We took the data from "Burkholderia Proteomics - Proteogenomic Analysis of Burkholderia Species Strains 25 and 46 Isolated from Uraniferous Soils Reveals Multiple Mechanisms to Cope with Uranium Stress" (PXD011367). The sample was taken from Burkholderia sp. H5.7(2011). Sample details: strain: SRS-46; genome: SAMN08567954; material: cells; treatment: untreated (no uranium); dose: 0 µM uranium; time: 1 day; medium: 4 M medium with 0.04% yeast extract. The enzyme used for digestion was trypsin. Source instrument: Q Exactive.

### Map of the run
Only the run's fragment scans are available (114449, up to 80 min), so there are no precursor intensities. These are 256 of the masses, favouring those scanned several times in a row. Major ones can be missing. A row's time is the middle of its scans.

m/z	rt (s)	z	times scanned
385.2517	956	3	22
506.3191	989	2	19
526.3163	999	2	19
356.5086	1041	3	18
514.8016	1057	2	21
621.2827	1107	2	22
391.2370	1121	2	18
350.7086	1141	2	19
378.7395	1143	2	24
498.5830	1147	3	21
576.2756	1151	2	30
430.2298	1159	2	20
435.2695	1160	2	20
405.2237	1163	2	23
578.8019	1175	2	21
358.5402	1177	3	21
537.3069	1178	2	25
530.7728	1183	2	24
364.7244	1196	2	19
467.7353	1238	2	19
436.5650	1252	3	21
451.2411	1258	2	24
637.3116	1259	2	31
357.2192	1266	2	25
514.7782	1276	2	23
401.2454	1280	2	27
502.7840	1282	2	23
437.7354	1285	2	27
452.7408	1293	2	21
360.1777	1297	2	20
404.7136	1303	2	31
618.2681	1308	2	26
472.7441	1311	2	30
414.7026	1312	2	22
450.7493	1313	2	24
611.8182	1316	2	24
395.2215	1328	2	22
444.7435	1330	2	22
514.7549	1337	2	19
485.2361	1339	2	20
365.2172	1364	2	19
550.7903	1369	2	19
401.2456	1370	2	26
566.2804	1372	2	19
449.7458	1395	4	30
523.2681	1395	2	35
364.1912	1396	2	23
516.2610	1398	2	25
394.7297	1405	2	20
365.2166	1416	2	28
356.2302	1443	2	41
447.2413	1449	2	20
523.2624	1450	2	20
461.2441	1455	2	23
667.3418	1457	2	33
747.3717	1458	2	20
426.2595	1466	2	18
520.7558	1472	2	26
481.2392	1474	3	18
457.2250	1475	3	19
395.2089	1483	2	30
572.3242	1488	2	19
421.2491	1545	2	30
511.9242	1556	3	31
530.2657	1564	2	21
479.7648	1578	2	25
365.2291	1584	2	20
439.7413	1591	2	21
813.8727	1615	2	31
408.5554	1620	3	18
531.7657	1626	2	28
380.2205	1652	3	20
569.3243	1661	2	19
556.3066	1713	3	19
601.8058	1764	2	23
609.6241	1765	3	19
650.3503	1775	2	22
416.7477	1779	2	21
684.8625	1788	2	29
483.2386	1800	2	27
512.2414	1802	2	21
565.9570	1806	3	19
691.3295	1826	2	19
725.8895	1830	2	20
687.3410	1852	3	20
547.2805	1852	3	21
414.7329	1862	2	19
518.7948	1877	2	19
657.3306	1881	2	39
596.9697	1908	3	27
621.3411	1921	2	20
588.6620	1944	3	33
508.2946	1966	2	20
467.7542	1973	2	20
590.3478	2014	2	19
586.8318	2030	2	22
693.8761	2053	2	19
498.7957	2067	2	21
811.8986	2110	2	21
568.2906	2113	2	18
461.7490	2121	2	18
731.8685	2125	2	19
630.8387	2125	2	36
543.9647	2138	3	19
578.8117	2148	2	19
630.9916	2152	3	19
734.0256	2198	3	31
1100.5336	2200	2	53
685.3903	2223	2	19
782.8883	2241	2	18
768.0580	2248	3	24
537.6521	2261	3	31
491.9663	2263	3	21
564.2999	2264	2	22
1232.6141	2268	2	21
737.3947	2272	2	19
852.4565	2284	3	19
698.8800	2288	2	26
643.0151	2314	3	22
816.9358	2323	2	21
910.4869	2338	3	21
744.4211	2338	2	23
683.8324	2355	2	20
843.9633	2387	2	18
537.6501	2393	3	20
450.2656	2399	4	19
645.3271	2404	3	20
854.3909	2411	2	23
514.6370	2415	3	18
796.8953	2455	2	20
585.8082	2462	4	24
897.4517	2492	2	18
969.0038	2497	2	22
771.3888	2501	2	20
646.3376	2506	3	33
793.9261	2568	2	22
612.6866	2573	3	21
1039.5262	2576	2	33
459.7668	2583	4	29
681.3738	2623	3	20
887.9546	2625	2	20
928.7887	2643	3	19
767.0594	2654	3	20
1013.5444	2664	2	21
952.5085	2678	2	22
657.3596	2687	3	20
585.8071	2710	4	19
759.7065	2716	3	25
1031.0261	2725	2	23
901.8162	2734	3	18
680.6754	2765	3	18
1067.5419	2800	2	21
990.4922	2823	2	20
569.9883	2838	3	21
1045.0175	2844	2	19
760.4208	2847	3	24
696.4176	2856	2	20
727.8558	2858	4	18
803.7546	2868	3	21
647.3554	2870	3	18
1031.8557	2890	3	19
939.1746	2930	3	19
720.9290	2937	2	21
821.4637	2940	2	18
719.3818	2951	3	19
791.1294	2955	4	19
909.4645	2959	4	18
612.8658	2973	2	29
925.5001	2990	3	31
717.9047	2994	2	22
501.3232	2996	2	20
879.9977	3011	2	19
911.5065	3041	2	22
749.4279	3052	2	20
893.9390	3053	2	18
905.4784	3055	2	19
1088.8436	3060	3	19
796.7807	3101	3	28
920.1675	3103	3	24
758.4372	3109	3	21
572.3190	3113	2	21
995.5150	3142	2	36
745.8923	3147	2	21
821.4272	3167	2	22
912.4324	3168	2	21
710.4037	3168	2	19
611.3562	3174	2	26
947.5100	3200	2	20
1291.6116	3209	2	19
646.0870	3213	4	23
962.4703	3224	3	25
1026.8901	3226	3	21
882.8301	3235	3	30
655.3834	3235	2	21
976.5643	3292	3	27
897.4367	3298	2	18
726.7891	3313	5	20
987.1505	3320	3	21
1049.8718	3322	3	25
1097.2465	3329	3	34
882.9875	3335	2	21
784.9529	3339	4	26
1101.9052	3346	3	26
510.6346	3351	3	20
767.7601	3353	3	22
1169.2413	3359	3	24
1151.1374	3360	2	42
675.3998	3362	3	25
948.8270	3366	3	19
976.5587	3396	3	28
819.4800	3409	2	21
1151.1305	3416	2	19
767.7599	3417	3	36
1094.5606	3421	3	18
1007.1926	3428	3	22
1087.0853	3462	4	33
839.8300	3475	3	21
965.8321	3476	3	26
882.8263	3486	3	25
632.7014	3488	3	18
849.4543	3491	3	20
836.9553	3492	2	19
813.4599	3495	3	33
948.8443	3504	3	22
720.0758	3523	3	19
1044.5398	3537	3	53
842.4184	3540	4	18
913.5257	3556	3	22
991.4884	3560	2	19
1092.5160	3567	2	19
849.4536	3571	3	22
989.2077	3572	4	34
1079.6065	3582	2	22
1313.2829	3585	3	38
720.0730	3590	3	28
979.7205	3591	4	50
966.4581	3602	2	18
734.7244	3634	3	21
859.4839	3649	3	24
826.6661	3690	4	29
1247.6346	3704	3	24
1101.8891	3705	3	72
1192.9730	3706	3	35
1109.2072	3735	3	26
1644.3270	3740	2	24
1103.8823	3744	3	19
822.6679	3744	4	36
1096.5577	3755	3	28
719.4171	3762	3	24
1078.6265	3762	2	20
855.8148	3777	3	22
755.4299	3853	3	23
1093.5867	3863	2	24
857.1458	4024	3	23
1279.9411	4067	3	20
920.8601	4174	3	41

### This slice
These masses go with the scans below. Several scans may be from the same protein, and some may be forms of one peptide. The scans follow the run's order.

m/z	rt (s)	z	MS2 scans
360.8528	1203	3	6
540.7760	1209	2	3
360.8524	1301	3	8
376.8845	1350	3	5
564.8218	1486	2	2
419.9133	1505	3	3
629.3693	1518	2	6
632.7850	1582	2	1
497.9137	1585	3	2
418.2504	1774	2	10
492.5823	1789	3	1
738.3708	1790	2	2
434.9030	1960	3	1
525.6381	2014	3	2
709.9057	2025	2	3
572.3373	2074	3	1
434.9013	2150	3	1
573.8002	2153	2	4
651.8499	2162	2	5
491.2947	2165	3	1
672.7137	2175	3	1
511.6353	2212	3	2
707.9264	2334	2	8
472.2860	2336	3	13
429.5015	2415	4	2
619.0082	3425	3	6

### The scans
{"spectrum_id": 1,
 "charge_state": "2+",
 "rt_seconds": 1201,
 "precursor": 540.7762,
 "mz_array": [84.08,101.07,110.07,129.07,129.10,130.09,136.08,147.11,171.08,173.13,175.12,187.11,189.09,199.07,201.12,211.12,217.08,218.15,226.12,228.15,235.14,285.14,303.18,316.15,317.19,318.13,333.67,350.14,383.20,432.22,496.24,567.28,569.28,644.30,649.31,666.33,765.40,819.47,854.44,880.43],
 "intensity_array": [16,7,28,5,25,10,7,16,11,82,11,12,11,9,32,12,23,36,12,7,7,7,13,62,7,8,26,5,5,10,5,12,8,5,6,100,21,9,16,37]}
Ion assignments:
| m/z | ion |
|---|---|
| 175.12 | y1 |
| 303.18 | y2 |
| 432.22 | y3 |
| 569.28 | y4 |
| 285.14 | y4^2 |
| 666.33 | y5 |
| 333.67 | y5^2 |
| 765.40 | y6 |
| 383.20 | y6^2 |
| 880.43 | y7 |
| 201.12 | b2 |
| 316.15 | b3 |
| 649.31 | y5-NH3 |
| 173.13 | a2 |
| 101.07 | imm(Q) |
| 110.07 | imm(H) |
Rank 1: TVDVPHEQR
Reliability: secure
Close rivals: n/a
Protein: Phosphoenolpyruvate synthase (WM16_15400, A0A107JFY2, Burkholderia ubonensis)

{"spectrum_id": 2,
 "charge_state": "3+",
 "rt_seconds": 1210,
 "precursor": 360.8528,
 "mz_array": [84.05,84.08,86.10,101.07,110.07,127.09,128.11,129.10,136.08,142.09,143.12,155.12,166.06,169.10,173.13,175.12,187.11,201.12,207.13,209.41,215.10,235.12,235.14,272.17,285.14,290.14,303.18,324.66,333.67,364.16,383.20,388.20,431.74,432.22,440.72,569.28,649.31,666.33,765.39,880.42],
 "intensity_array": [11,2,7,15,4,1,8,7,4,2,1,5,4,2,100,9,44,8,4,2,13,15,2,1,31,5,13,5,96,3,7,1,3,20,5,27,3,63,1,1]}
The same neutral mass as scan 1, at another charge and at about the same time. Recurring here: scan 1's y3, y4, y4^2, y5, y5^2, y6, y6^2 and y7.
Ion assignments:
| m/z | ion |
|---|---|
| 175.12 | y1 |
| 303.18 | y2 |
| 432.22 | y3 |
| 569.28 | y4 |
| 285.14 | y4^2 |
| 666.33 | y5 |
| 333.67 | y5^2 |
| 765.39 | y6 |
| 383.20 | y6^2 |
| 880.42 | y7 |
| 440.72 | y7^2 |
| 201.12 | b2 |
| 649.31 | y5-NH3 |
| 324.66 | y5-H2O^2 |
| 173.13 | a2 |
| 187.11 | internal VD-CO |
| 207.13 | internal PH-CO |
| 215.10 | internal VD |
| 235.12 | internal PH |
| 364.16 | internal PHE |
| 84.05 | imm(E-H2O) |
| 101.07 | imm(Q) |
| 110.07 | imm(H) |
Rank 1: TVDVPHEQR
Reliability: secure
Close rivals: n/a
Protein: Phosphoenolpyruvate synthase (WM16_15400, A0A107JFY2, Burkholderia ubonensis)

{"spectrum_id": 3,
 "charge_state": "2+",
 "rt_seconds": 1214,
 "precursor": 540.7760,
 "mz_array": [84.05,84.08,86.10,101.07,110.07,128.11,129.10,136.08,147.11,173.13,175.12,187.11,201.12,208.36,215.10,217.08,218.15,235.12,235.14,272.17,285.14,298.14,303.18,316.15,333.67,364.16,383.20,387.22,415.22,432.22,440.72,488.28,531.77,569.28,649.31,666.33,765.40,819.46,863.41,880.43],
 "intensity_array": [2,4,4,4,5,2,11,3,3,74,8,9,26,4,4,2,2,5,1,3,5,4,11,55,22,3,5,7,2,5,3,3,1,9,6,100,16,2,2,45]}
Same precursor as scan 1 and at about the same time. Recurring here: scan 1's y3, y4, y4^2, y5, y5^2, y6, y6^2 and y7.
Ion assignments:
| m/z | ion |
|---|---|
| 175.12 | y1 |
| 303.18 | y2 |
| 432.22 | y3 |
| 569.28 | y4 |
| 285.14 | y4^2 |
| 666.33 | y5 |
| 333.67 | y5^2 |
| 765.40 | y6 |
| 383.20 | y6^2 |
| 880.43 | y7 |
| 440.72 | y7^2 |
| 201.12 | b2 |
| 316.15 | b3 |
| 415.22 | b4 |
| 649.31 | y5-NH3 |
| 863.41 | y7-NH3 |
| 298.14 | b3-H2O |
| 173.13 | a2 |
| 387.22 | a4 |
| 531.77 | precursor-H2O^2 |
| 187.11 | internal VD-CO |
| 215.10 | internal VD |
| 235.12 | internal PH |
| 364.16 | internal PHE |
| 84.05 | imm(E-H2O) |
| 101.07 | imm(Q) |
| 110.07 | imm(H) |
Rank 1: TVDVPHEQR
Reliability: secure
Close rivals: n/a
Protein: Phosphoenolpyruvate synthase (WM16_15400, A0A107JFY2, Burkholderia ubonensis)

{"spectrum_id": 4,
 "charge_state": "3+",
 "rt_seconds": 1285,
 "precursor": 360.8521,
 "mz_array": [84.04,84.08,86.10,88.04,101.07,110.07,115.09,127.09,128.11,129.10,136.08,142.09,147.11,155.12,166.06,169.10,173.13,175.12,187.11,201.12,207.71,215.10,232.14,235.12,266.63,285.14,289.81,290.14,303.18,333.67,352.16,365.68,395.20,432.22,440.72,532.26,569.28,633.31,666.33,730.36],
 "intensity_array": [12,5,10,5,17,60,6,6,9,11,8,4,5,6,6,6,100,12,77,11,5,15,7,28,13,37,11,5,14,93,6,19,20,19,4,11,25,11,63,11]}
Same precursor as scan 2. Shared peaks include that scan's y1, y2, y3, y4, y4^2, y5, y5^2 and y7^2.
Ion assignments:
| m/z | ion |
|---|---|
| 175.12 | y1 |
| 303.18 | y2 |
| 432.22 | y3 |
| 569.28 | y4 |
| 285.14 | y4^2 |
| 666.33 | y5 |
| 333.67 | y5^2 |
| 440.72 | y7^2 |
| 201.12 | b2 |
| 173.13 | a2 |
| 235.12 | internal PH |
| 84.04 | imm(E-H2O) |
| 88.04 | imm(D) |
| 101.07 | imm(Q) |
| 110.07 | imm(H) |
Rank 1: TVDVPHEQR
Reliability: secure
Close rivals: n/a
Protein: Phosphoenolpyruvate synthase (WM16_15400, A0A107JFY2, Burkholderia ubonensis)
Likely interfering peptide: DVHPTHYGR, charge 3, m/z 361.18; its peaks: b2 215.10, y2 232.14, b3 352.16, y3 395.20, y4 532.26, y5 633.31, y6 730.36

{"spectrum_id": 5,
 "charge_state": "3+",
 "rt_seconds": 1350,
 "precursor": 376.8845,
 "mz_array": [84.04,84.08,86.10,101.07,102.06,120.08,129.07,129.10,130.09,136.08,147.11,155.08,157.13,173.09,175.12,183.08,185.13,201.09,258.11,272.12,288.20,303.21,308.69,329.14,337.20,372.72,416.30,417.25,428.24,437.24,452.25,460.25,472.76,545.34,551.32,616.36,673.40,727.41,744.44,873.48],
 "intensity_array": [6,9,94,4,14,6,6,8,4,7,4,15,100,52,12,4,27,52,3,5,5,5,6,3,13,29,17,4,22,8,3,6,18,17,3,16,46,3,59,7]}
Ion assignments:
| m/z | ion |
|---|---|
| 147.11 | y1 |
| 303.21 | y2 |
| 416.30 | y3 |
| 545.34 | y4 |
| 308.69 | y5^2 |
| 673.40 | y6 |
| 337.20 | y6^2 |
| 744.44 | y7 |
| 372.72 | y7^2 |
| 873.48 | y8 |
| 437.24 | y8^2 |
| 472.76 | y9^2 |
| 185.13 | b2 |
| 129.10 | y1-H2O |
| 130.09 | y1-NH3 |
| 727.41 | y7-NH3 |
| 428.24 | y8-H2O^2 |
| 157.13 | a2 |
| 101.07 | internal AG-CO |
| 129.07 | internal AG |
| 173.09 | internal AE-CO |
| 183.08 | internal AE-H2O |
| 201.09 | internal AE |
| 258.11 | internal EAG |
| 272.12 | internal AEA |
| 329.14 | internal AEAG |
| 84.04 | imm(E-H2O) |
| 84.08 | imm(K-NH3) |
| 86.10 | imm(L/I) |
| 102.06 | imm(E) |
Rank 1: ALAEAGAEIRK
Reliability: secure
Close rivals: n/a
Protein: Phosphoenolpyruvate synthase (WM16_15400, A0A107JFY2, Burkholderia ubonensis)

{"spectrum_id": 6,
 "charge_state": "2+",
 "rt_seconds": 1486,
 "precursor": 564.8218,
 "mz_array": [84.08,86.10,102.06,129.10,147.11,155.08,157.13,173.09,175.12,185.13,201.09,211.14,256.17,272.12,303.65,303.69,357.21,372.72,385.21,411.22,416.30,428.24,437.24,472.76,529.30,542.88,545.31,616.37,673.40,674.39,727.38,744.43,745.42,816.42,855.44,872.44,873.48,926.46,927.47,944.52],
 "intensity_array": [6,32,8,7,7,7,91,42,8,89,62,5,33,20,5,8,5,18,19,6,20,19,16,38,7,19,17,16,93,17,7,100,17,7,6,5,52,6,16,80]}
Same neutral mass as scan 5, at another charge, but 2 min later. Shared peaks include that scan's y1, y3, y6, y7, y7^2, y8, y8^2 and y9^2.
Ion assignments:
| m/z | ion |
|---|---|
| 147.11 | y1 |
| 416.30 | y3 |
| 673.40 | y6 |
| 744.43 | y7 |
| 372.72 | y7^2 |
| 873.48 | y8 |
| 437.24 | y8^2 |
| 944.52 | y9 |
| 472.76 | y9^2 |
| 529.30 | y10^2 |
| 185.13 | b2 |
| 256.17 | b3 |
| 385.21 | b4 |
| 129.10 | y1-H2O |
| 428.24 | y8-H2O^2 |
| 157.13 | a2 |
| 357.21 | a4 |
| 173.09 | internal AE-CO |
| 201.09 | internal AE |
| 272.12 | internal AEA |
| 84.08 | imm(K-NH3) |
| 86.10 | imm(L/I) |
| 102.06 | imm(E) |
Rank 1: ALAEAGAEIRK
Reliability: secure
Close rivals: n/a
Protein: Phosphoenolpyruvate synthase (WM16_15400, A0A107JFY2, Burkholderia ubonensis)

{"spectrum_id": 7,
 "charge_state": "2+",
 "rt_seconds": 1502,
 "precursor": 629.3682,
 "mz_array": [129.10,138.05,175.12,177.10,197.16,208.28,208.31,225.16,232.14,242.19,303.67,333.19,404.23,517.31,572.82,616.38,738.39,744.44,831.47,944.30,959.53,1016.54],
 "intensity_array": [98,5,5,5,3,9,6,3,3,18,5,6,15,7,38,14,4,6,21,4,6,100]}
Ion assignments:
| m/z | ion |
|---|---|
| 175.12 | y1 |
| 232.14 | y2 |
| 333.19 | y3 |
| 404.23 | y4 |
| 517.31 | y5 |
| 616.38 | y6 |
| 744.44 | y7 |
| 831.47 | y8 |
| 959.53 | y9 |
| 1016.54 | y10 |
| 572.82 | y11^2 |
| 242.19 | b2 |
| 225.16 | b2-NH3 |
Rank 1: LKGQSQVLATGR
Reliability: secure
Close rivals: n/a
Protein: Phosphoenolpyruvate synthase (WM16_15400, A0A107JFY2, Burkholderia ubonensis)

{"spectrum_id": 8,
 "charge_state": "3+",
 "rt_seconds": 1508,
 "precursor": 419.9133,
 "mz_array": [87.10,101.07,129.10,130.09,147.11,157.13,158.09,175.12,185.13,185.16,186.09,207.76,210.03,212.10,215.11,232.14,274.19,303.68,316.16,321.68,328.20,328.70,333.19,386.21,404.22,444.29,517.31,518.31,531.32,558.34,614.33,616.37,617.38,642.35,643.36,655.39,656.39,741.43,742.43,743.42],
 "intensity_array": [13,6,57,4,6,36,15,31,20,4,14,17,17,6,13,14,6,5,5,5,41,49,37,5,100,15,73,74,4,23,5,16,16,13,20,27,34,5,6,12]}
The same neutral mass as scan 7, at another charge and at about the same time. Recurring here: that scan's y1, y2, y3, y4, y5 and y6.
Ion assignments:
| m/z | ion |
|---|---|
| 175.12 | y1 |
| 232.14 | y2 |
| 333.19 | y3 |
| 404.22 | y4 |
| 517.31 | y5 |
| 616.37 | y6 |
| 642.35 | b6 |
| 321.68 | b6^2 |
| 741.43 | b7 |
| 158.09 | y1-NH3 |
| 215.11 | y2-NH3 |
| 316.16 | y3-NH3 |
| 386.21 | y4-H2O |
| 101.07 | imm(Q) |
Rank 1: LKGQSQVLATGR
Reliability: secure
Close rivals: n/a
Protein: Phosphoenolpyruvate synthase (WM16_15400, A0A107JFY2, Burkholderia ubonensis)

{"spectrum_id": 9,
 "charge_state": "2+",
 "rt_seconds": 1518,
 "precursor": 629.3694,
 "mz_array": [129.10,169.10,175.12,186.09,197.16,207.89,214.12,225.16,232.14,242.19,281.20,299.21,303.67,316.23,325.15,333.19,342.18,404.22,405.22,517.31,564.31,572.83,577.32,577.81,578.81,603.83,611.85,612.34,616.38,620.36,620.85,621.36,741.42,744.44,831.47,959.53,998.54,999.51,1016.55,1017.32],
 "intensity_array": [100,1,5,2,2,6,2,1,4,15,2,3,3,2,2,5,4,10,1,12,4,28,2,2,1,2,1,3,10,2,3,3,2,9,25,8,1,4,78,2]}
The same precursor as scan 7 and at about the same time. The peaks in common include scan 7's y4, y5, y6, y7, y8, y9, y10 and y11^2.
Ion assignments:
| m/z | ion |
|---|---|
| 175.12 | y1 |
| 232.14 | y2 |
| 333.19 | y3 |
| 404.22 | y4 |
| 517.31 | y5 |
| 616.38 | y6 |
| 744.44 | y7 |
| 831.47 | y8 |
| 959.53 | y9 |
| 1016.55 | y10 |
| 572.83 | y11^2 |
| 242.19 | b2 |
| 299.21 | b3 |
| 741.42 | b7 |
| 998.54 | y10-H2O |
| 999.51 | y10-NH3 |
| 564.31 | y11-NH3^2 |
| 225.16 | b2-NH3 |
| 281.20 | b3-H2O |
| 620.36 | precursor-H2O^2 |
| 620.85 | precursor-NH3^2 |
| 186.09 | internal GQ |
| 621.36 | precursor-NH3^2 isotope |
Rank 1: LKGQSQVLATGR
Reliability: secure
Close rivals: n/a
Protein: Phosphoenolpyruvate synthase (WM16_15400, A0A107JFY2, Burkholderia ubonensis)

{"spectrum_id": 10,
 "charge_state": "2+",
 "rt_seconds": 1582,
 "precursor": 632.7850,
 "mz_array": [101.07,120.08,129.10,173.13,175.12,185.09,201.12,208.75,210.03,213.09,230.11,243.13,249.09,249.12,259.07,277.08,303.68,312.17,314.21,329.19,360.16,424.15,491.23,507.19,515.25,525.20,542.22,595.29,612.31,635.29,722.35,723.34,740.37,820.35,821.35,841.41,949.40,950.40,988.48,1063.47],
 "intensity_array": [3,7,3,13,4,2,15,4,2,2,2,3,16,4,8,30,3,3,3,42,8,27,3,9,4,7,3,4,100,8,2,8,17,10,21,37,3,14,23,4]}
Ion assignments:
| m/z | ion |
|---|---|
| 175.12 | y1 |
| 329.19 | y3 |
| 515.25 | y5 |
| 612.31 | y6 |
| 740.37 | y7 |
| 841.41 | y8 |
| 988.48 | y9 |
| 277.08 | b2 |
| 424.15 | b3 |
| 525.20 | b4 |
| 312.17 | y3-NH3 |
| 595.29 | y6-NH3 |
| 722.35 | y7-H2O |
| 723.34 | y7-NH3 |
| 213.09 | b2-CH4SO |
| 259.07 | b2-H2O |
| 360.16 | b3-CH4SO |
| 507.19 | b4-H2O |
| 249.09 | a2 |
| 230.11 | internal TQ |
| 101.07 | imm(Q) |
| 120.08 | imm(F) |
Rank 1: M[+15.9949]EFTQPGEPGR
Reliability: secure
Close rivals: n/a
Protein: Phosphoenolpyruvate synthase (WM16_15400, A0A107JFY2, Burkholderia ubonensis)

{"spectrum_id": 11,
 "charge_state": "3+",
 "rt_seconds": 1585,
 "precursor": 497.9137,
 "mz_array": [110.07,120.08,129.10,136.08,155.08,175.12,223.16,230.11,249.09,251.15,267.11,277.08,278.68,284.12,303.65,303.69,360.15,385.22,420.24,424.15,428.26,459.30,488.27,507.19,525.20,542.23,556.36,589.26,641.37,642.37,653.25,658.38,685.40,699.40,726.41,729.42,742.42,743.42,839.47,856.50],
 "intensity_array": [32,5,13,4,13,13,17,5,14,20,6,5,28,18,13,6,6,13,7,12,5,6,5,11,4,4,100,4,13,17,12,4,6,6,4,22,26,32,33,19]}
Against scan 10, this peptide measures about 227.16 Da heavier. The peaks in common include scan 10's b2, b3 and b4. Shifted by that mass: scan 10's y3 to 556.36 (y5 here), y5 to 742.42 (y7 here), y6 to 839.47 (y8 here).
Ion assignments:
| m/z | ion |
|---|---|
| 459.30 | y4 |
| 556.36 | y5 |
| 278.68 | y5^2 |
| 685.40 | y6 |
| 742.42 | y7 |
| 839.47 | y8 |
| 420.24 | y8^2 |
| 277.08 | b2 |
| 424.15 | b3 |
| 525.20 | b4 |
| 653.25 | b5 |
| 129.10 | y1-H2O |
| 360.15 | b3-CH4SO |
| 507.19 | b4-H2O |
| 589.26 | b5-CH4SO |
| 155.08 | internal PG |
| 230.11 | internal TQ |
| 284.12 | internal PGE |
| 120.08 | imm(F) |
Rank 1: M[+15.9949]EFTQPGEPGRVK
Reliability: secure
Close rivals: n/a
Protein: Phosphoenolpyruvate synthase (WM16_15400, A0A107JFY2, Burkholderia ubonensis)

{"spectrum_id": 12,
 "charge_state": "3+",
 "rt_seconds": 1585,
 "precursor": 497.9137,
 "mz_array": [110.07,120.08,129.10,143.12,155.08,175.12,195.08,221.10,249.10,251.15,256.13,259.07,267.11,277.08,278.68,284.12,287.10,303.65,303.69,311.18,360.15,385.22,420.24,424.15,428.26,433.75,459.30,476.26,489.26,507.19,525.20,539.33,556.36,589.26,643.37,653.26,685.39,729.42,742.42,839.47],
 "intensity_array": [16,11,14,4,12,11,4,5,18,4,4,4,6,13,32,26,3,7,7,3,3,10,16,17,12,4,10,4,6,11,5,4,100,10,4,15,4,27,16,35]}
Same precursor as scan 11 and at about the same time. Shared peaks include that scan's b5, y4, y5, y5^2, y6, y7, y8 and y8^2.
Ion assignments:
| m/z | ion |
|---|---|
| 459.30 | y4 |
| 556.36 | y5 |
| 278.68 | y5^2 |
| 685.39 | y6 |
| 742.42 | y7 |
| 839.47 | y8 |
| 420.24 | y8^2 |
| 277.08 | b2 |
| 424.15 | b3 |
| 525.20 | b4 |
| 653.26 | b5 |
| 129.10 | y1-H2O |
| 539.33 | y5-NH3 |
| 259.07 | b2-H2O |
| 360.15 | b3-CH4SO |
| 507.19 | b4-H2O |
| 589.26 | b5-CH4SO |
| 155.08 | internal PG |
| 284.12 | internal PGE |
| 311.18 | internal PGR |
| 120.08 | imm(F) |
Rank 1: M[+15.9949]EFTQPGEPGRVK
Reliability: secure
Close rivals: n/a
Protein: Phosphoenolpyruvate synthase (WM16_15400, A0A107JFY2, Burkholderia ubonensis)

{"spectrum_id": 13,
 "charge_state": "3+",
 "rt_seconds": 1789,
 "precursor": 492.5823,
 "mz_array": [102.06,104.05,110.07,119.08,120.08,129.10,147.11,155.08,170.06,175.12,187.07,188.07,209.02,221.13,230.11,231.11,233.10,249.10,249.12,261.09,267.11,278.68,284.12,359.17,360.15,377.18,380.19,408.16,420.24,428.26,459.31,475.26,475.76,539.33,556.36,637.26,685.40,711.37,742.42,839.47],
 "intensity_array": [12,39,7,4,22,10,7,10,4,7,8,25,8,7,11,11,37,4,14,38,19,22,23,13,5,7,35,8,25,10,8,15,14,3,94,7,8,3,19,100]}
Compared with scan 11, the neutral mass is about 15.99 Da lighter. The peaks in common include that scan's y4, y5, y5^2, y6, y7, y8 and y8^2. Shifted by that mass: that scan's b2 to 261.09, b3 to 408.16, b5 to 637.26.
Ion assignments:
| m/z | ion |
|---|---|
| 147.11 | y1 |
| 459.31 | y4 |
| 556.36 | y5 |
| 278.68 | y5^2 |
| 685.40 | y6 |
| 742.42 | y7 |
| 839.47 | y8 |
| 420.24 | y8^2 |
| 261.09 | b2 |
| 408.16 | b3 |
| 637.26 | b5 |
| 129.10 | y1-H2O |
| 539.33 | y5-NH3 |
| 475.26 | y9-H2O^2 |
| 475.76 | y9-NH3^2 |
| 233.10 | a2 |
| 155.08 | internal PG |
| 187.07 | internal GE |
| 221.13 | internal FT-CO |
| 230.11 | internal TQ |
| 231.11 | internal FT-H2O |
| 249.12 | internal FT |
| 284.12 | internal PGE |
| 359.17 | internal FTQ-H2O |
| 377.18 | internal FTQ |
| 102.06 | imm(E) |
| 104.05 | imm(M) |
| 120.08 | imm(F) |
Rank 1: MEFTQPGEPGRVK
Reliability: secure
Close rivals: n/a
Protein: Phosphoenolpyruvate synthase (WM16_15400, A0A107JFY2, Burkholderia ubonensis)

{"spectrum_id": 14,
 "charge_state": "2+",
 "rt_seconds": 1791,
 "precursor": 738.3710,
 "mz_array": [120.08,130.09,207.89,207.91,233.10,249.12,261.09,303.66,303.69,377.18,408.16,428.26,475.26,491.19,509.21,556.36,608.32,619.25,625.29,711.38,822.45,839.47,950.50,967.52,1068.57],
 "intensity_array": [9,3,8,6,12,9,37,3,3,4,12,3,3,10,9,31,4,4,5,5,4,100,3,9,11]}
The same neutral mass as scan 13, in a different charge state and at about the same time. The peaks in common include that scan's b2, b3, y5 and y8.
Ion assignments:
| m/z | ion |
|---|---|
| 556.36 | y5 |
| 839.47 | y8 |
| 967.52 | y9 |
| 1068.57 | y10 |
| 608.32 | y11^2 |
| 261.09 | b2 |
| 408.16 | b3 |
| 509.21 | b4 |
| 130.09 | y1-NH3 |
| 822.45 | y8-NH3 |
| 950.50 | y9-NH3 |
| 475.26 | y9-H2O^2 |
| 491.19 | b4-H2O |
| 619.25 | b5-H2O |
| 233.10 | a2 |
| 249.12 | internal FT |
| 377.18 | internal FTQ |
| 120.08 | imm(F) |
Rank 1: MEFTQPGEPGRVK
Reliability: probable
Close rivals: n/a
Protein: Phosphoenolpyruvate synthase (WM16_15400, A0A107JFY2, Burkholderia ubonensis)

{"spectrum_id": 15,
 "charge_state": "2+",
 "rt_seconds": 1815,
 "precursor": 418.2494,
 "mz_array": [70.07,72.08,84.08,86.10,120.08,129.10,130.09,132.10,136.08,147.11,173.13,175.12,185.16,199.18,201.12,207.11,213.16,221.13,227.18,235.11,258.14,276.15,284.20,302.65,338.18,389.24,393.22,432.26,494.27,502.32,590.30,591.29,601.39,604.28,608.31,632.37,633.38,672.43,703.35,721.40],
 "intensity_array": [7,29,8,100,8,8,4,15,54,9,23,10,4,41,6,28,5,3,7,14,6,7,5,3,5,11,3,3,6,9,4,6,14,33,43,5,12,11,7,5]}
Ion assignments:
| m/z | ion |
|---|---|
| 147.11 | y1 |
| 276.15 | y2 |
| 389.24 | y3 |
| 502.32 | y4 |
| 601.39 | y5 |
| 672.43 | y6 |
| 235.11 | b2 |
| 129.10 | y1-H2O |
| 130.09 | y1-NH3 |
| 258.14 | y2-H2O |
| 207.11 | a2 |
| 185.16 | internal VI-CO |
| 213.16 | internal VI |
| 284.20 | internal AVI |
| 72.08 | imm(V) |
| 84.08 | imm(K-NH3) |
| 86.10 | imm(L/I) |
| 136.08 | imm(Y) |
Rank 1: YAVIIEK
Reliability: secure
Close rivals: n/a
Protein: Phosphoenolpyruvate synthase (WM16_15400, A0A107JFY2, Burkholderia ubonensis)
Likely interfering peptide: LINTAFR, charge 2, m/z 417.75; its peaks: y1 175.12, b2 227.18, y3 393.22, y4 494.27, y5 608.31, y6 721.40

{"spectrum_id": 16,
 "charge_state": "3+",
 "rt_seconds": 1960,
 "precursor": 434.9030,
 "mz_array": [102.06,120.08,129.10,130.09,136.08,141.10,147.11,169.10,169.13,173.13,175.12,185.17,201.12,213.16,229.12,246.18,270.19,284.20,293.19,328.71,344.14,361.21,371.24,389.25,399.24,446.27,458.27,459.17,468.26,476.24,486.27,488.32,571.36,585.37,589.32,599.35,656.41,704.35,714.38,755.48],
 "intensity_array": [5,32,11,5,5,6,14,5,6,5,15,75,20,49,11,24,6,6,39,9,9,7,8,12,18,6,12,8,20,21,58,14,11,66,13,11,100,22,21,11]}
Ion assignments:
| m/z | ion |
|---|---|
| 147.11 | y1 |
| 246.18 | y2 |
| 361.21 | y3 |
| 476.24 | y4 |
| 589.32 | y5 |
| 704.35 | y6 |
| 270.19 | b2 |
| 399.24 | b3 |
| 486.27 | b4 |
| 599.35 | b5 |
| 714.38 | b6 |
| 129.10 | y1-H2O |
| 130.09 | y1-NH3 |
| 468.26 | b4-H2O |
| 371.24 | a3 |
| 458.27 | a4 |
| 571.36 | a5 |
| 344.14 | internal DID |
| 459.17 | internal DIDD |
| 102.06 | imm(E) |
Rank 1: RLESLDIDDVK
Reliability: secure
Close rivals: n/a
Protein: Phosphoenolpyruvate synthase (WM16_15400, A0A107JFY2, Burkholderia ubonensis)

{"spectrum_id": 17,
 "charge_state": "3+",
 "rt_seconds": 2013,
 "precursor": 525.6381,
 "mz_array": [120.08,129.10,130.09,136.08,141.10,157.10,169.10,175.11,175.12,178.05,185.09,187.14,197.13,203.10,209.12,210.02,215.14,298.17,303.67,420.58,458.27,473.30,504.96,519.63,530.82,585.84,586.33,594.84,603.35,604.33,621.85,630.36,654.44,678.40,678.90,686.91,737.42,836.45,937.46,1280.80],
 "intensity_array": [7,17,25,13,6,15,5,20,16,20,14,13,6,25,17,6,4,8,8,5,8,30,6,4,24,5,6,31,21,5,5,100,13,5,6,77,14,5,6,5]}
Ion assignments:
| m/z | ion |
|---|---|
| 175.12 | y1 |
| 654.44 | y5 |
| 473.30 | y7^2 |
| 530.82 | y8^2 |
| 594.84 | y9^2 |
| 630.36 | y10^2 |
| 420.58 | y10^3 |
| 686.91 | y11^2 |
| 458.27 | y11^3 |
| 203.10 | b2 |
| 585.84 | y9-H2O^2 |
| 586.33 | y9-NH3^2 |
| 621.85 | y10-NH3^2 |
| 185.09 | b2-H2O |
| 298.17 | b3-H2O |
| 175.11 | a2 |
| 519.63 | precursor-H2O^3 |
| 187.14 | internal TL-CO |
| 197.13 | internal TL-H2O |
| 215.14 | internal TL |
| 136.08 | imm(Y) |
Rank 1: TTLAQDKYPIIRR
Reliability: secure
Close rivals: n/a
Protein: Phosphoenolpyruvate synthase (WM16_15400, A0A107JFY2, Burkholderia ubonensis)

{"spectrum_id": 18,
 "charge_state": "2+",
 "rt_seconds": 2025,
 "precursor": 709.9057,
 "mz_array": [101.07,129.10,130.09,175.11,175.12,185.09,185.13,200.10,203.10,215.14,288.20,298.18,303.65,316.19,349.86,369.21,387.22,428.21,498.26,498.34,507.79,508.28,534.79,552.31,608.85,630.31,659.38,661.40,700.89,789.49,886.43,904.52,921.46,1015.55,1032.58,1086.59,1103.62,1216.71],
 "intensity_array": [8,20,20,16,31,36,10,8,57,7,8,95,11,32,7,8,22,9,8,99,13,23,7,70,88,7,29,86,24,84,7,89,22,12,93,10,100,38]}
Against scan 17, the neutral mass is about 156.10 Da lighter. Shared peaks include scan 17's b2 and y1. Moved by the same mass, divided by the ion's charge: that scan's y5 to 498.34 (y4 here), y10^2 to 552.31 (y9^2 here), y11^2 to 608.85 (y10^2 here).
Ion assignments:
| m/z | ion |
|---|---|
| 175.12 | y1 |
| 288.20 | y2 |
| 498.34 | y4 |
| 661.40 | y5 |
| 789.49 | y6 |
| 904.52 | y7 |
| 1032.58 | y8 |
| 1103.62 | y9 |
| 552.31 | y9^2 |
| 1216.71 | y10 |
| 608.85 | y10^2 |
| 659.38 | y11^2 |
| 203.10 | b2 |
| 316.19 | b3 |
| 387.22 | b4 |
| 630.31 | b6 |
| 921.46 | b8 |
| 1015.55 | y8-NH3 |
| 507.79 | y8-H2O^2 |
| 508.28 | y8-NH3^2 |
| 1086.59 | y9-NH3 |
| 185.09 | b2-H2O |
| 298.18 | b3-H2O |
| 369.21 | b4-H2O |
| 498.26 | b5-NH3 |
| 175.11 | a2 |
| 700.89 | precursor-H2O^2 |
| 185.13 | internal LA |
| 200.10 | internal AQ |
| 215.14 | internal TL |
| 428.21 | internal LAQD |
| 101.07 | imm(Q) |
Rank 1: TTLAQDKYPIIR
Reliability: secure
Close rivals: n/a
Protein: Phosphoenolpyruvate synthase (WM16_15400, A0A107JFY2, Burkholderia ubonensis)

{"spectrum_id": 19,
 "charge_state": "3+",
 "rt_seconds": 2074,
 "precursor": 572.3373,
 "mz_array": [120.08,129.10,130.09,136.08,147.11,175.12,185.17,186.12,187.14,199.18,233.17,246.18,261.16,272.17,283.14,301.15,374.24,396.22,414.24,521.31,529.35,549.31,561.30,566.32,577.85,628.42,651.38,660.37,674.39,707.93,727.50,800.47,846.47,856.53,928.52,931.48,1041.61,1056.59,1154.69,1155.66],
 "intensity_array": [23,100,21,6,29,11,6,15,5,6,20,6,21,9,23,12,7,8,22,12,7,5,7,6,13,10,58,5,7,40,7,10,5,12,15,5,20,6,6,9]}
Ion assignments:
| m/z | ion |
|---|---|
| 147.11 | y1 |
| 246.18 | y2 |
| 800.47 | y7 |
| 928.52 | y8 |
| 1041.61 | y9 |
| 521.31 | y9^2 |
| 1154.69 | y10 |
| 577.85 | y10^2 |
| 651.38 | y11^2 |
| 707.93 | y12^2 |
| 301.15 | b3 |
| 414.24 | b4 |
| 561.30 | b5 |
| 674.39 | b6 |
| 129.10 | y1-H2O |
| 130.09 | y1-NH3 |
| 283.14 | b3-H2O |
| 396.22 | b4-H2O |
| 186.12 | internal GK |
| 233.17 | internal IF-CO |
| 261.16 | internal IF |
| 374.24 | internal IFI |
| 120.08 | imm(F) |
Rank 1: DGKIFILQARPETVK
Reliability: secure
Close rivals: n/a
Protein: Phosphoenolpyruvate synthase (WM16_15400, A0A107JFY2, Burkholderia ubonensis)

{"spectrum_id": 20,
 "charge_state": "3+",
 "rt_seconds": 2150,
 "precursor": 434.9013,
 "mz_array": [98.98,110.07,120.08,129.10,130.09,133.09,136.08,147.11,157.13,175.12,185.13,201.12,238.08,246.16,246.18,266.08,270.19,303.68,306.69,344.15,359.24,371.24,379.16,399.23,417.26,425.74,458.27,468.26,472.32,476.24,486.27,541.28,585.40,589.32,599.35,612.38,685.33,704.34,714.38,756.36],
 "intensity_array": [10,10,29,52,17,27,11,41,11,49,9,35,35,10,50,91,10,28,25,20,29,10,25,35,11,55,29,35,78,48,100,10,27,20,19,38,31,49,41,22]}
The same precursor as scan 16, but 3 min later. Shared peaks include that scan's b4, b5, b6, y1, y2, y4, y5 and y6.
Ion assignments:
| m/z | ion |
|---|---|
| 147.11 | y1 |
| 246.18 | y2 |
| 476.24 | y4 |
| 589.32 | y5 |
| 704.34 | y6 |
| 270.19 | b2 |
| 399.23 | b3 |
| 486.27 | b4 |
| 599.35 | b5 |
| 714.38 | b6 |
| 129.10 | y1-H2O |
| 130.09 | y1-NH3 |
| 468.26 | b4-H2O |
| 371.24 | a3 |
| 458.27 | a4 |
| 344.15 | internal DID |
Rank 1: RLESLDIDDVK
Reliability: secure
Close rivals: n/a
Protein: Phosphoenolpyruvate synthase (WM16_15400, A0A107JFY2, Burkholderia ubonensis)

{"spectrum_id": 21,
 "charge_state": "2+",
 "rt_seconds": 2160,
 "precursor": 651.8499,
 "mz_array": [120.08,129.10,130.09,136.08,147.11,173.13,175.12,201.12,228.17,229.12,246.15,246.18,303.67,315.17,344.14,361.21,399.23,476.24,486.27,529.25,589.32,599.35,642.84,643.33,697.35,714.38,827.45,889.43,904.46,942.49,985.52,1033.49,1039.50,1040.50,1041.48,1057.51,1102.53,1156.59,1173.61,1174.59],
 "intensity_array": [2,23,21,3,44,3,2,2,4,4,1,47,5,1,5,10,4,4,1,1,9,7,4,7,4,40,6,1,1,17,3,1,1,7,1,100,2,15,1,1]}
The same neutral mass as scan 16, at another charge, but 3 min later. Shared peaks include scan 16's b4, b5, b6, y1, y2, y3, y4 and y5.
Ion assignments:
| m/z | ion |
|---|---|
| 147.11 | y1 |
| 246.18 | y2 |
| 361.21 | y3 |
| 476.24 | y4 |
| 589.32 | y5 |
| 904.46 | y8 |
| 1033.49 | y9 |
| 399.23 | b3 |
| 486.27 | b4 |
| 599.35 | b5 |
| 714.38 | b6 |
| 827.45 | b7 |
| 942.49 | b8 |
| 1057.51 | b9 |
| 529.25 | b9^2 |
| 1156.59 | b10 |
| 129.10 | y1-H2O |
| 130.09 | y1-NH3 |
| 228.17 | y2-H2O |
| 697.35 | b6-NH3 |
| 1039.50 | b9-H2O |
| 1040.50 | b9-NH3 |
| 642.84 | precursor-H2O^2 |
| 643.33 | precursor-NH3^2 |
| 173.13 | internal SL-CO |
| 201.12 | internal SL |
| 229.12 | internal LD |
| 344.14 | internal DID |
Rank 1: RLESLDIDDVK
Reliability: secure
Close rivals: n/a
Protein: Phosphoenolpyruvate synthase (WM16_15400, A0A107JFY2, Burkholderia ubonensis)

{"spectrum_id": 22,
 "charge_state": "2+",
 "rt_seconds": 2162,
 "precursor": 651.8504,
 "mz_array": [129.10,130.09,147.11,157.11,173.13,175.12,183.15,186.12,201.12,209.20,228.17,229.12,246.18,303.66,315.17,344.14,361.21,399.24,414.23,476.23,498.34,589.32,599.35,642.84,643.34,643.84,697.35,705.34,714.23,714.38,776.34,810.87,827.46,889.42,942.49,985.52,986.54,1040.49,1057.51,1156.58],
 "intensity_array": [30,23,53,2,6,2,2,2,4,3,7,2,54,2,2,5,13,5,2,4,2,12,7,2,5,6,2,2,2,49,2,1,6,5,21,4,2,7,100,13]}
Same neutral mass as scan 16, in a different charge state, but 3 min later. Shared peaks include that scan's b3, b5, b6, y1, y2, y3, y4 and y5.
Ion assignments:
| m/z | ion |
|---|---|
| 147.11 | y1 |
| 246.18 | y2 |
| 361.21 | y3 |
| 476.23 | y4 |
| 589.32 | y5 |
| 399.24 | b3 |
| 599.35 | b5 |
| 714.38 | b6 |
| 827.46 | b7 |
| 414.23 | b7^2 |
| 942.49 | b8 |
| 1057.51 | b9 |
| 1156.58 | b10 |
| 129.10 | y1-H2O |
| 130.09 | y1-NH3 |
| 228.17 | y2-H2O |
| 697.35 | b6-NH3 |
| 1040.49 | b9-NH3 |
| 642.84 | precursor-H2O^2 |
| 643.34 | precursor-NH3^2 |
| 173.13 | internal SL-CO |
| 201.12 | internal SL |
| 229.12 | internal LD |
| 344.14 | internal DID |
| 643.84 | precursor-NH3^2 isotope |
Rank 1: RLESLDIDDVK
Reliability: secure
Close rivals: n/a
Protein: Phosphoenolpyruvate synthase (WM16_15400, A0A107JFY2, Burkholderia ubonensis)

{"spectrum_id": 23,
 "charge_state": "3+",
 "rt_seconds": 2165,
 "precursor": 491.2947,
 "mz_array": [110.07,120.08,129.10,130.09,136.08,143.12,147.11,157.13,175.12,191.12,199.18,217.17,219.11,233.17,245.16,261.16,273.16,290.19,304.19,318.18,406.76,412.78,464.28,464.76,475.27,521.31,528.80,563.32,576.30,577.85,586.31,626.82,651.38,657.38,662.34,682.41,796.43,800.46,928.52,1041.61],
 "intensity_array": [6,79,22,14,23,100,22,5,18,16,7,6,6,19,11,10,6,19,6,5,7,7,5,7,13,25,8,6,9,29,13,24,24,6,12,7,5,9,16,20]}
Against scan 19, the neutral mass is about 243.13 Da lighter. Shared peaks include that scan's y1, y7, y8, y9, y9^2, y10^2 and y11^2. Shifted by that mass: that scan's b5 to 318.18 (b2 here).
Ion assignments:
| m/z | ion |
|---|---|
| 147.11 | y1 |
| 800.46 | y7 |
| 928.52 | y8 |
| 464.76 | y8^2 |
| 1041.61 | y9 |
| 521.31 | y9^2 |
| 577.85 | y10^2 |
| 651.38 | y11^2 |
| 318.18 | b2 |
| 563.32 | b9^2 |
| 129.10 | y1-H2O |
| 130.09 | y1-NH3 |
| 143.12 | a1 |
| 290.19 | a2 |
| 233.17 | internal FI-CO |
| 261.16 | internal FI |
| 120.08 | imm(F) |
Rank 1: [+57.0215]-IFILQARPETVK
Reliability: favoured
Close rivals: n/a
Protein: Phosphoenolpyruvate synthase (WM16_15400, A0A107JFY2, Burkholderia ubonensis), if the peptide is right

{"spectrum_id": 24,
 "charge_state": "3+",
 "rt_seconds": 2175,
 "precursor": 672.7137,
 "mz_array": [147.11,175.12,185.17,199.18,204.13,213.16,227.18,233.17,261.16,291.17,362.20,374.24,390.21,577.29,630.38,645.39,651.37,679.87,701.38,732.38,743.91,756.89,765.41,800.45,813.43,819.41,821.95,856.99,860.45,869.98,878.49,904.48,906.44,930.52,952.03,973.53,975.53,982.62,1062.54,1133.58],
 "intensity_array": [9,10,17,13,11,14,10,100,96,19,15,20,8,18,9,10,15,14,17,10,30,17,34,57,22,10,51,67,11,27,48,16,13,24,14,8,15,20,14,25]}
Ion assignments:
| m/z | ion |
|---|---|
| 147.11 | y1 |
| 204.13 | y2 |
| 291.17 | y3 |
| 362.20 | y4 |
| 577.29 | y6 |
| 701.38 | y13^2 |
| 765.41 | y14^2 |
| 821.95 | y15^2 |
| 878.49 | y16^2 |
| 952.03 | y17^2 |
| 261.16 | b2 |
| 374.24 | b3 |
| 756.89 | y14-NH3^2 |
| 813.43 | y15-NH3^2 |
| 869.98 | y16-NH3^2 |
| 233.17 | a2 |
| 199.18 | internal IL-CO |
| 227.18 | internal IL |
Rank 1: IFILQARPETVK[+43.0058]SQASGK
Reliability: uncertain
Close rivals: n/a
Protein: Phosphoenolpyruvate synthase (WM16_15400, A0A107JFY2, Burkholderia ubonensis), if the peptide is right

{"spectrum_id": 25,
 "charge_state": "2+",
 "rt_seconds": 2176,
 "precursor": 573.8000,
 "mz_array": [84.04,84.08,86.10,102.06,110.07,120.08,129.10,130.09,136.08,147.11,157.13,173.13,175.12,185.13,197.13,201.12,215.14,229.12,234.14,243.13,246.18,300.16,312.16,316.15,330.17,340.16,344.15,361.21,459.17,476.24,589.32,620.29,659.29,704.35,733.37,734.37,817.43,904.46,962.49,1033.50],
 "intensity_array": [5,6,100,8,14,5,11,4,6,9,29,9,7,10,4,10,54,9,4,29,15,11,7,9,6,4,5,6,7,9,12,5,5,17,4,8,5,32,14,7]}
Compared with scan 20, this peptide measures about 156.10 Da lighter. The peaks in common include scan 20's y1, y2, y4, y5 and y6. Moved by the same mass: scan 20's b3 to 243.13 (b2 here), b4 to 330.17 (b3 here).
Ion assignments:
| m/z | ion |
|---|---|
| 147.11 | y1 |
| 246.18 | y2 |
| 361.21 | y3 |
| 476.24 | y4 |
| 589.32 | y5 |
| 704.35 | y6 |
| 817.43 | y7 |
| 904.46 | y8 |
| 1033.50 | y9 |
| 243.13 | b2 |
| 330.17 | b3 |
| 129.10 | y1-H2O |
| 130.09 | y1-NH3 |
| 312.16 | b3-H2O |
| 215.14 | a2 |
| 173.13 | internal SL-CO |
| 201.12 | internal SL |
| 229.12 | internal LD |
| 316.15 | internal SLD |
| 344.15 | internal DID |
| 459.17 | internal DIDD |
| 84.04 | imm(E-H2O) |
| 84.08 | imm(K-NH3) |
| 86.10 | imm(L/I) |
| 102.06 | imm(E) |
Rank 1: LESLDIDDVK
Reliability: secure
Close rivals: n/a
Protein: Phosphoenolpyruvate synthase (WM16_15400, A0A107JFY2, Burkholderia ubonensis)

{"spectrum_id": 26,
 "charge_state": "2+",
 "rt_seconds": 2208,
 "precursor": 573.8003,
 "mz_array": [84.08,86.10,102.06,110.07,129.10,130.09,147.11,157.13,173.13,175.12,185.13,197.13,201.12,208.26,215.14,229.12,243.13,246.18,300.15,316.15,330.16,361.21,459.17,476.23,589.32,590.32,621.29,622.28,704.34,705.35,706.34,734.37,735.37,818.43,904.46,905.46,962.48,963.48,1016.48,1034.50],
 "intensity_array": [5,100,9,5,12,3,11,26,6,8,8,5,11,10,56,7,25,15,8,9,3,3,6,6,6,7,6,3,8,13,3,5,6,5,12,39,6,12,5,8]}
The same precursor as scan 25. Shared peaks include scan 25's b3, y1, y2, y3, y4, y5, y6 and y8.
Ion assignments:
| m/z | ion |
|---|---|
| 147.11 | y1 |
| 246.18 | y2 |
| 361.21 | y3 |
| 476.23 | y4 |
| 589.32 | y5 |
| 704.34 | y6 |
| 904.46 | y8 |
| 243.13 | b2 |
| 330.16 | b3 |
| 129.10 | y1-H2O |
| 130.09 | y1-NH3 |
| 1016.48 | y9-NH3 |
| 215.14 | a2 |
| 173.13 | internal SL-CO |
| 201.12 | internal SL |
| 229.12 | internal LD |
| 316.15 | internal SLD |
| 459.17 | internal DIDD |
| 84.08 | imm(K-NH3) |
| 86.10 | imm(L/I) |
| 102.06 | imm(E) |
Rank 1: LESLDIDDVK
Reliability: secure
Close rivals: n/a
Protein: Phosphoenolpyruvate synthase (WM16_15400, A0A107JFY2, Burkholderia ubonensis)

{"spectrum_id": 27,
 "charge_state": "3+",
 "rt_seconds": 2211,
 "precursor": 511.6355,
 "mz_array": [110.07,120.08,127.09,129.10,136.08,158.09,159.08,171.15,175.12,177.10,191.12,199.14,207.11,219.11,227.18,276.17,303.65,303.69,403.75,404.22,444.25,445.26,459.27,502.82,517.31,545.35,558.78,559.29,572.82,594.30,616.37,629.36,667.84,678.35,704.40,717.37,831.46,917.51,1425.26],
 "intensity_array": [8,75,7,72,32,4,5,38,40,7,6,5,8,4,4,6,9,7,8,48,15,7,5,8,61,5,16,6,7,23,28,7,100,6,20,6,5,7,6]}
Relative to scan 9, this peptide measures about 275.16 Da heavier. Recurring here: that scan's y1, y4, y5, y6, y8 and y11^2.
Ion assignments:
| m/z | ion |
|---|---|
| 175.12 | y1 |
| 404.22 | y4 |
| 517.31 | y5 |
| 616.37 | y6 |
| 831.46 | y8 |
| 572.82 | y11^2 |
| 629.36 | y12^2 |
| 276.17 | b2 |
| 917.51 | b8 |
| 459.27 | b8^2 |
| 158.09 | y1-NH3 |
| 159.08 | internal TG |
| 120.08 | imm(F) |
Rank 1: FKLKGQSQVLATGR
Reliability: secure
Close rivals: n/a
Protein: Phosphoenolpyruvate synthase (WM16_15400, A0A107JFY2, Burkholderia ubonensis)

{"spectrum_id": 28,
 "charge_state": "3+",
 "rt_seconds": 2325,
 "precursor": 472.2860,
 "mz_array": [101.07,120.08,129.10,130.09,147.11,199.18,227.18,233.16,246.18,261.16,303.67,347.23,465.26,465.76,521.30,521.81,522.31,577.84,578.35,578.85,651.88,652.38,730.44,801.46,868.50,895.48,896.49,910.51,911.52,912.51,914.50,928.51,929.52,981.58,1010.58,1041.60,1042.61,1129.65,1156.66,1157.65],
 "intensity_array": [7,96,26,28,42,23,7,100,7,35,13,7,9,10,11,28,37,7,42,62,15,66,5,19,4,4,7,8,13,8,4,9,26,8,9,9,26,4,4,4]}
Against scan 19, the neutral mass is about 300.15 Da lighter. Shared peaks include that scan's y1, y2, y8, y9, y9^2 and y10^2.
Ion assignments:
| m/z | ion |
|---|---|
| 147.11 | y1 |
| 246.18 | y2 |
| 347.23 | y3 |
| 928.51 | y8 |
| 1041.60 | y9 |
| 521.30 | y9^2 |
| 577.84 | y10^2 |
| 261.16 | b2 |
| 129.10 | y1-H2O |
| 130.09 | y1-NH3 |
| 910.51 | y8-H2O |
| 233.16 | a2 |
| 199.18 | internal IL-CO |
| 227.18 | internal IL |
| 101.07 | imm(Q) |
| 120.08 | imm(F) |
Rank 1: IFILQARPETVK
Reliability: secure
Close rivals: n/a
Protein: Phosphoenolpyruvate synthase (WM16_15400, A0A107JFY2, Burkholderia ubonensis)

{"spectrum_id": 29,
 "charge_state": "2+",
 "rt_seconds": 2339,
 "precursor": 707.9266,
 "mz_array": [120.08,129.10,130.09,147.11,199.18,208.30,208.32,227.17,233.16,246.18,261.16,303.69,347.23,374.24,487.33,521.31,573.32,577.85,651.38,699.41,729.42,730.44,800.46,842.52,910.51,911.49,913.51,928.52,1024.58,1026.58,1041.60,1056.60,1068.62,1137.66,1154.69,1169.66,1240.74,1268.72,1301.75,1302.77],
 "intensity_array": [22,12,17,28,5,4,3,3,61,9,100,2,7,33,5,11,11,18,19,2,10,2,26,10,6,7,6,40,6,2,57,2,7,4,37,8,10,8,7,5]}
Same neutral mass as scan 28, in a different charge state and at about the same time. Recurring here: scan 28's b2, y1, y2, y3, y8, y9, y9^2 and y10^2.
Ion assignments:
| m/z | ion |
|---|---|
| 147.11 | y1 |
| 246.18 | y2 |
| 347.23 | y3 |
| 573.32 | y5 |
| 729.42 | y6 |
| 800.46 | y7 |
| 928.52 | y8 |
| 1041.60 | y9 |
| 521.31 | y9^2 |
| 1154.69 | y10 |
| 577.85 | y10^2 |
| 1301.75 | y11 |
| 651.38 | y11^2 |
| 261.16 | b2 |
| 374.24 | b3 |
| 487.33 | b4 |
| 842.52 | b7 |
| 1068.62 | b9 |
| 1169.66 | b10 |
| 1268.72 | b11 |
| 129.10 | y1-H2O |
| 130.09 | y1-NH3 |
| 910.51 | y8-H2O |
| 911.49 | y8-NH3 |
| 1024.58 | y9-NH3 |
| 1137.66 | y10-NH3 |
| 233.16 | a2 |
| 1240.74 | a11 |
| 699.41 | precursor-NH3^2 |
| 199.18 | internal IL-CO |
| 227.17 | internal IL |
| 120.08 | imm(F) |
Rank 1: IFILQARPETVK
Reliability: secure
Close rivals: n/a
Protein: Phosphoenolpyruvate synthase (WM16_15400, A0A107JFY2, Burkholderia ubonensis)

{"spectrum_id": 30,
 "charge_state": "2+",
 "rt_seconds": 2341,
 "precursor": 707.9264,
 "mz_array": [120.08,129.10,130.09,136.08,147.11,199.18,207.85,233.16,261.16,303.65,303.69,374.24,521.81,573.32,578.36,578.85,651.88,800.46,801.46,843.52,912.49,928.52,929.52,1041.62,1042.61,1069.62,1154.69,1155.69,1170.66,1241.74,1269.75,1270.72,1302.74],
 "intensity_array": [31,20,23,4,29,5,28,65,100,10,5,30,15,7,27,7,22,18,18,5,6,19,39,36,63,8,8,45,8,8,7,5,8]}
Same precursor as scan 29 and at about the same time. The peaks in common include scan 29's b2, b3, y1, y5, y7, y8, y9 and y10.
Ion assignments:
| m/z | ion |
|---|---|
| 147.11 | y1 |
| 573.32 | y5 |
| 800.46 | y7 |
| 928.52 | y8 |
| 1041.62 | y9 |
| 1154.69 | y10 |
| 261.16 | b2 |
| 374.24 | b3 |
| 129.10 | y1-H2O |
| 130.09 | y1-NH3 |
| 233.16 | a2 |
| 120.08 | imm(F) |
Rank 1: IFILQARPETVK
Reliability: secure
Close rivals: n/a
Protein: Phosphoenolpyruvate synthase (WM16_15400, A0A107JFY2, Burkholderia ubonensis)

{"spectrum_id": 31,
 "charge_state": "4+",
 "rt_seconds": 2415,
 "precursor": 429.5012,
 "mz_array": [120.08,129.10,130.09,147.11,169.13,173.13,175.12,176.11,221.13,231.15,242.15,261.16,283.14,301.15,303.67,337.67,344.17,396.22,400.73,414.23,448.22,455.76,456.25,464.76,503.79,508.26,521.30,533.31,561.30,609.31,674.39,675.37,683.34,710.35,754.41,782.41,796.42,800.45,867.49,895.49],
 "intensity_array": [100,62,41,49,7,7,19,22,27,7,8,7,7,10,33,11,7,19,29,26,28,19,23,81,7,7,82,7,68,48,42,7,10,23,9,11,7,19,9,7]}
The same neutral mass as scan 19, in a different charge state, but 6 min later. The peaks in common include that scan's b3, b4, b5, b6, y1, y7 and y9^2.
Ion assignments:
| m/z | ion |
|---|---|
| 147.11 | y1 |
| 800.45 | y7 |
| 400.73 | y7^2 |
| 464.76 | y8^2 |
| 521.30 | y9^2 |
| 301.15 | b3 |
| 414.23 | b4 |
| 561.30 | b5 |
| 674.39 | b6 |
| 129.10 | y1-H2O |
| 130.09 | y1-NH3 |
| 455.76 | y8-H2O^2 |
| 456.25 | y8-NH3^2 |
| 283.14 | b3-H2O |
| 396.22 | b4-H2O |
| 533.31 | a5 |
| 242.15 | internal LQ |
| 261.16 | internal IF |
| 120.08 | imm(F) |
Rank 1: DGKIFILQARPETVK
Reliability: secure
Close rivals: n/a
Protein: Phosphoenolpyruvate synthase (WM16_15400, A0A107JFY2, Burkholderia ubonensis)

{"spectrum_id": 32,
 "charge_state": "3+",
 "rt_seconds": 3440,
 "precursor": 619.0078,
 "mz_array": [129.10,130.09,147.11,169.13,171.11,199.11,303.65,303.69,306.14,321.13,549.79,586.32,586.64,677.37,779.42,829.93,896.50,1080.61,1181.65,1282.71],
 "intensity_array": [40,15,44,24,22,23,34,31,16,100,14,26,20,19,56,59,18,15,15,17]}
Ion assignments:
| m/z | ion |
|---|---|
| 147.11 | y1 |
| 896.50 | y7 |
| 1080.61 | y9 |
| 1181.65 | y10 |
| 1282.71 | y11 |
| 677.37 | y12^2 |
| 779.42 | y14^2 |
| 829.93 | y15^2 |
| 129.10 | y1-H2O |
| 130.09 | y1-NH3 |
| 169.13 | a2 |
| 171.11 | internal PT-CO |
| 199.11 | internal PT |
| 306.14 | internal TGF |
Rank 1: VPTGFATTALAFRDFLK
Reliability: secure
Close rivals: n/a
Protein: Phosphoenolpyruvate synthase (WM16_15400, A0A107JFY2, Burkholderia ubonensis)

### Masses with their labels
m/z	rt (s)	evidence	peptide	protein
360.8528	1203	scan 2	TVDVPHEQR	Phosphoenolpyruvate synthase (A0A107JFY2)
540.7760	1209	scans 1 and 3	TVDVPHEQR	Phosphoenolpyruvate synthase (A0A107JFY2)
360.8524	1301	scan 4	TVDVPHEQR	Phosphoenolpyruvate synthase (A0A107JFY2)
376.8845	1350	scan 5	ALAEAGAEIRK	Phosphoenolpyruvate synthase (A0A107JFY2)
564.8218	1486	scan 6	ALAEAGAEIRK	Phosphoenolpyruvate synthase (A0A107JFY2)
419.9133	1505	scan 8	LKGQSQVLATGR	Phosphoenolpyruvate synthase (A0A107JFY2)
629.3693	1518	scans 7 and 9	LKGQSQVLATGR	Phosphoenolpyruvate synthase (A0A107JFY2)
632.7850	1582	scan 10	M[+15.9949]EFTQPGEPGR	Phosphoenolpyruvate synthase (A0A107JFY2)
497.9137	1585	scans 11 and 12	M[+15.9949]EFTQPGEPGRVK	Phosphoenolpyruvate synthase (A0A107JFY2)
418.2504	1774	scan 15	YAVIIEK	Phosphoenolpyruvate synthase (A0A107JFY2)
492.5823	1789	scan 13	MEFTQPGEPGRVK	Phosphoenolpyruvate synthase (A0A107JFY2)
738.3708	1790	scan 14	MEFTQPGEPGRVK	Phosphoenolpyruvate synthase (A0A107JFY2)
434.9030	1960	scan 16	RLESLDIDDVK	Phosphoenolpyruvate synthase (A0A107JFY2)
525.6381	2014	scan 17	TTLAQDKYPIIRR	Phosphoenolpyruvate synthase (A0A107JFY2)
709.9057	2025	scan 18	TTLAQDKYPIIR	Phosphoenolpyruvate synthase (A0A107JFY2)
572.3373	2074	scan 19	DGKIFILQARPETVK	Phosphoenolpyruvate synthase (A0A107JFY2)
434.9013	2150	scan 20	RLESLDIDDVK	Phosphoenolpyruvate synthase (A0A107JFY2)
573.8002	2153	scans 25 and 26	LESLDIDDVK	Phosphoenolpyruvate synthase (A0A107JFY2)
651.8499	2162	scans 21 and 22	RLESLDIDDVK	Phosphoenolpyruvate synthase (A0A107JFY2)
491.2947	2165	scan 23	[+57.0215]-IFILQARPETVK (uncertain)	Phosphoenolpyruvate synthase (A0A107JFY2), if the peptide is right
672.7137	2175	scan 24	IFILQARPETVK[+43.0058]SQASGK (uncertain)	Phosphoenolpyruvate synthase (A0A107JFY2), if the peptide is right
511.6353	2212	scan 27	FKLKGQSQVLATGR	Phosphoenolpyruvate synthase (A0A107JFY2)
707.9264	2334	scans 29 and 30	IFILQARPETVK	Phosphoenolpyruvate synthase (A0A107JFY2)
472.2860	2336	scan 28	IFILQARPETVK	Phosphoenolpyruvate synthase (A0A107JFY2)
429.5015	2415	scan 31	DGKIFILQARPETVK	Phosphoenolpyruvate synthase (A0A107JFY2)
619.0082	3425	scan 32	VPTGFATTALAFRDFLK	Phosphoenolpyruvate synthase (A0A107JFY2)

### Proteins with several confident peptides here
- Scans 1, 2, 3, 4, 5, 6, 7, 8, 9, 10, 11, 12, 13, 14, 15, 16, 17, 18, 19, 20, 21, 22, 25, 26, 27, 28, 29, 30, 31 and 32: 14 peptides of Phosphoenolpyruvate synthase (WM16_15400, A0A107JFY2, Burkholderia ubonensis). These scans cover residues 49-65, 76-97, 251-263, 272-293, 309-315, 331-345 and 356-369 of its 799 residues. Scans 23 and 24 may belong here too.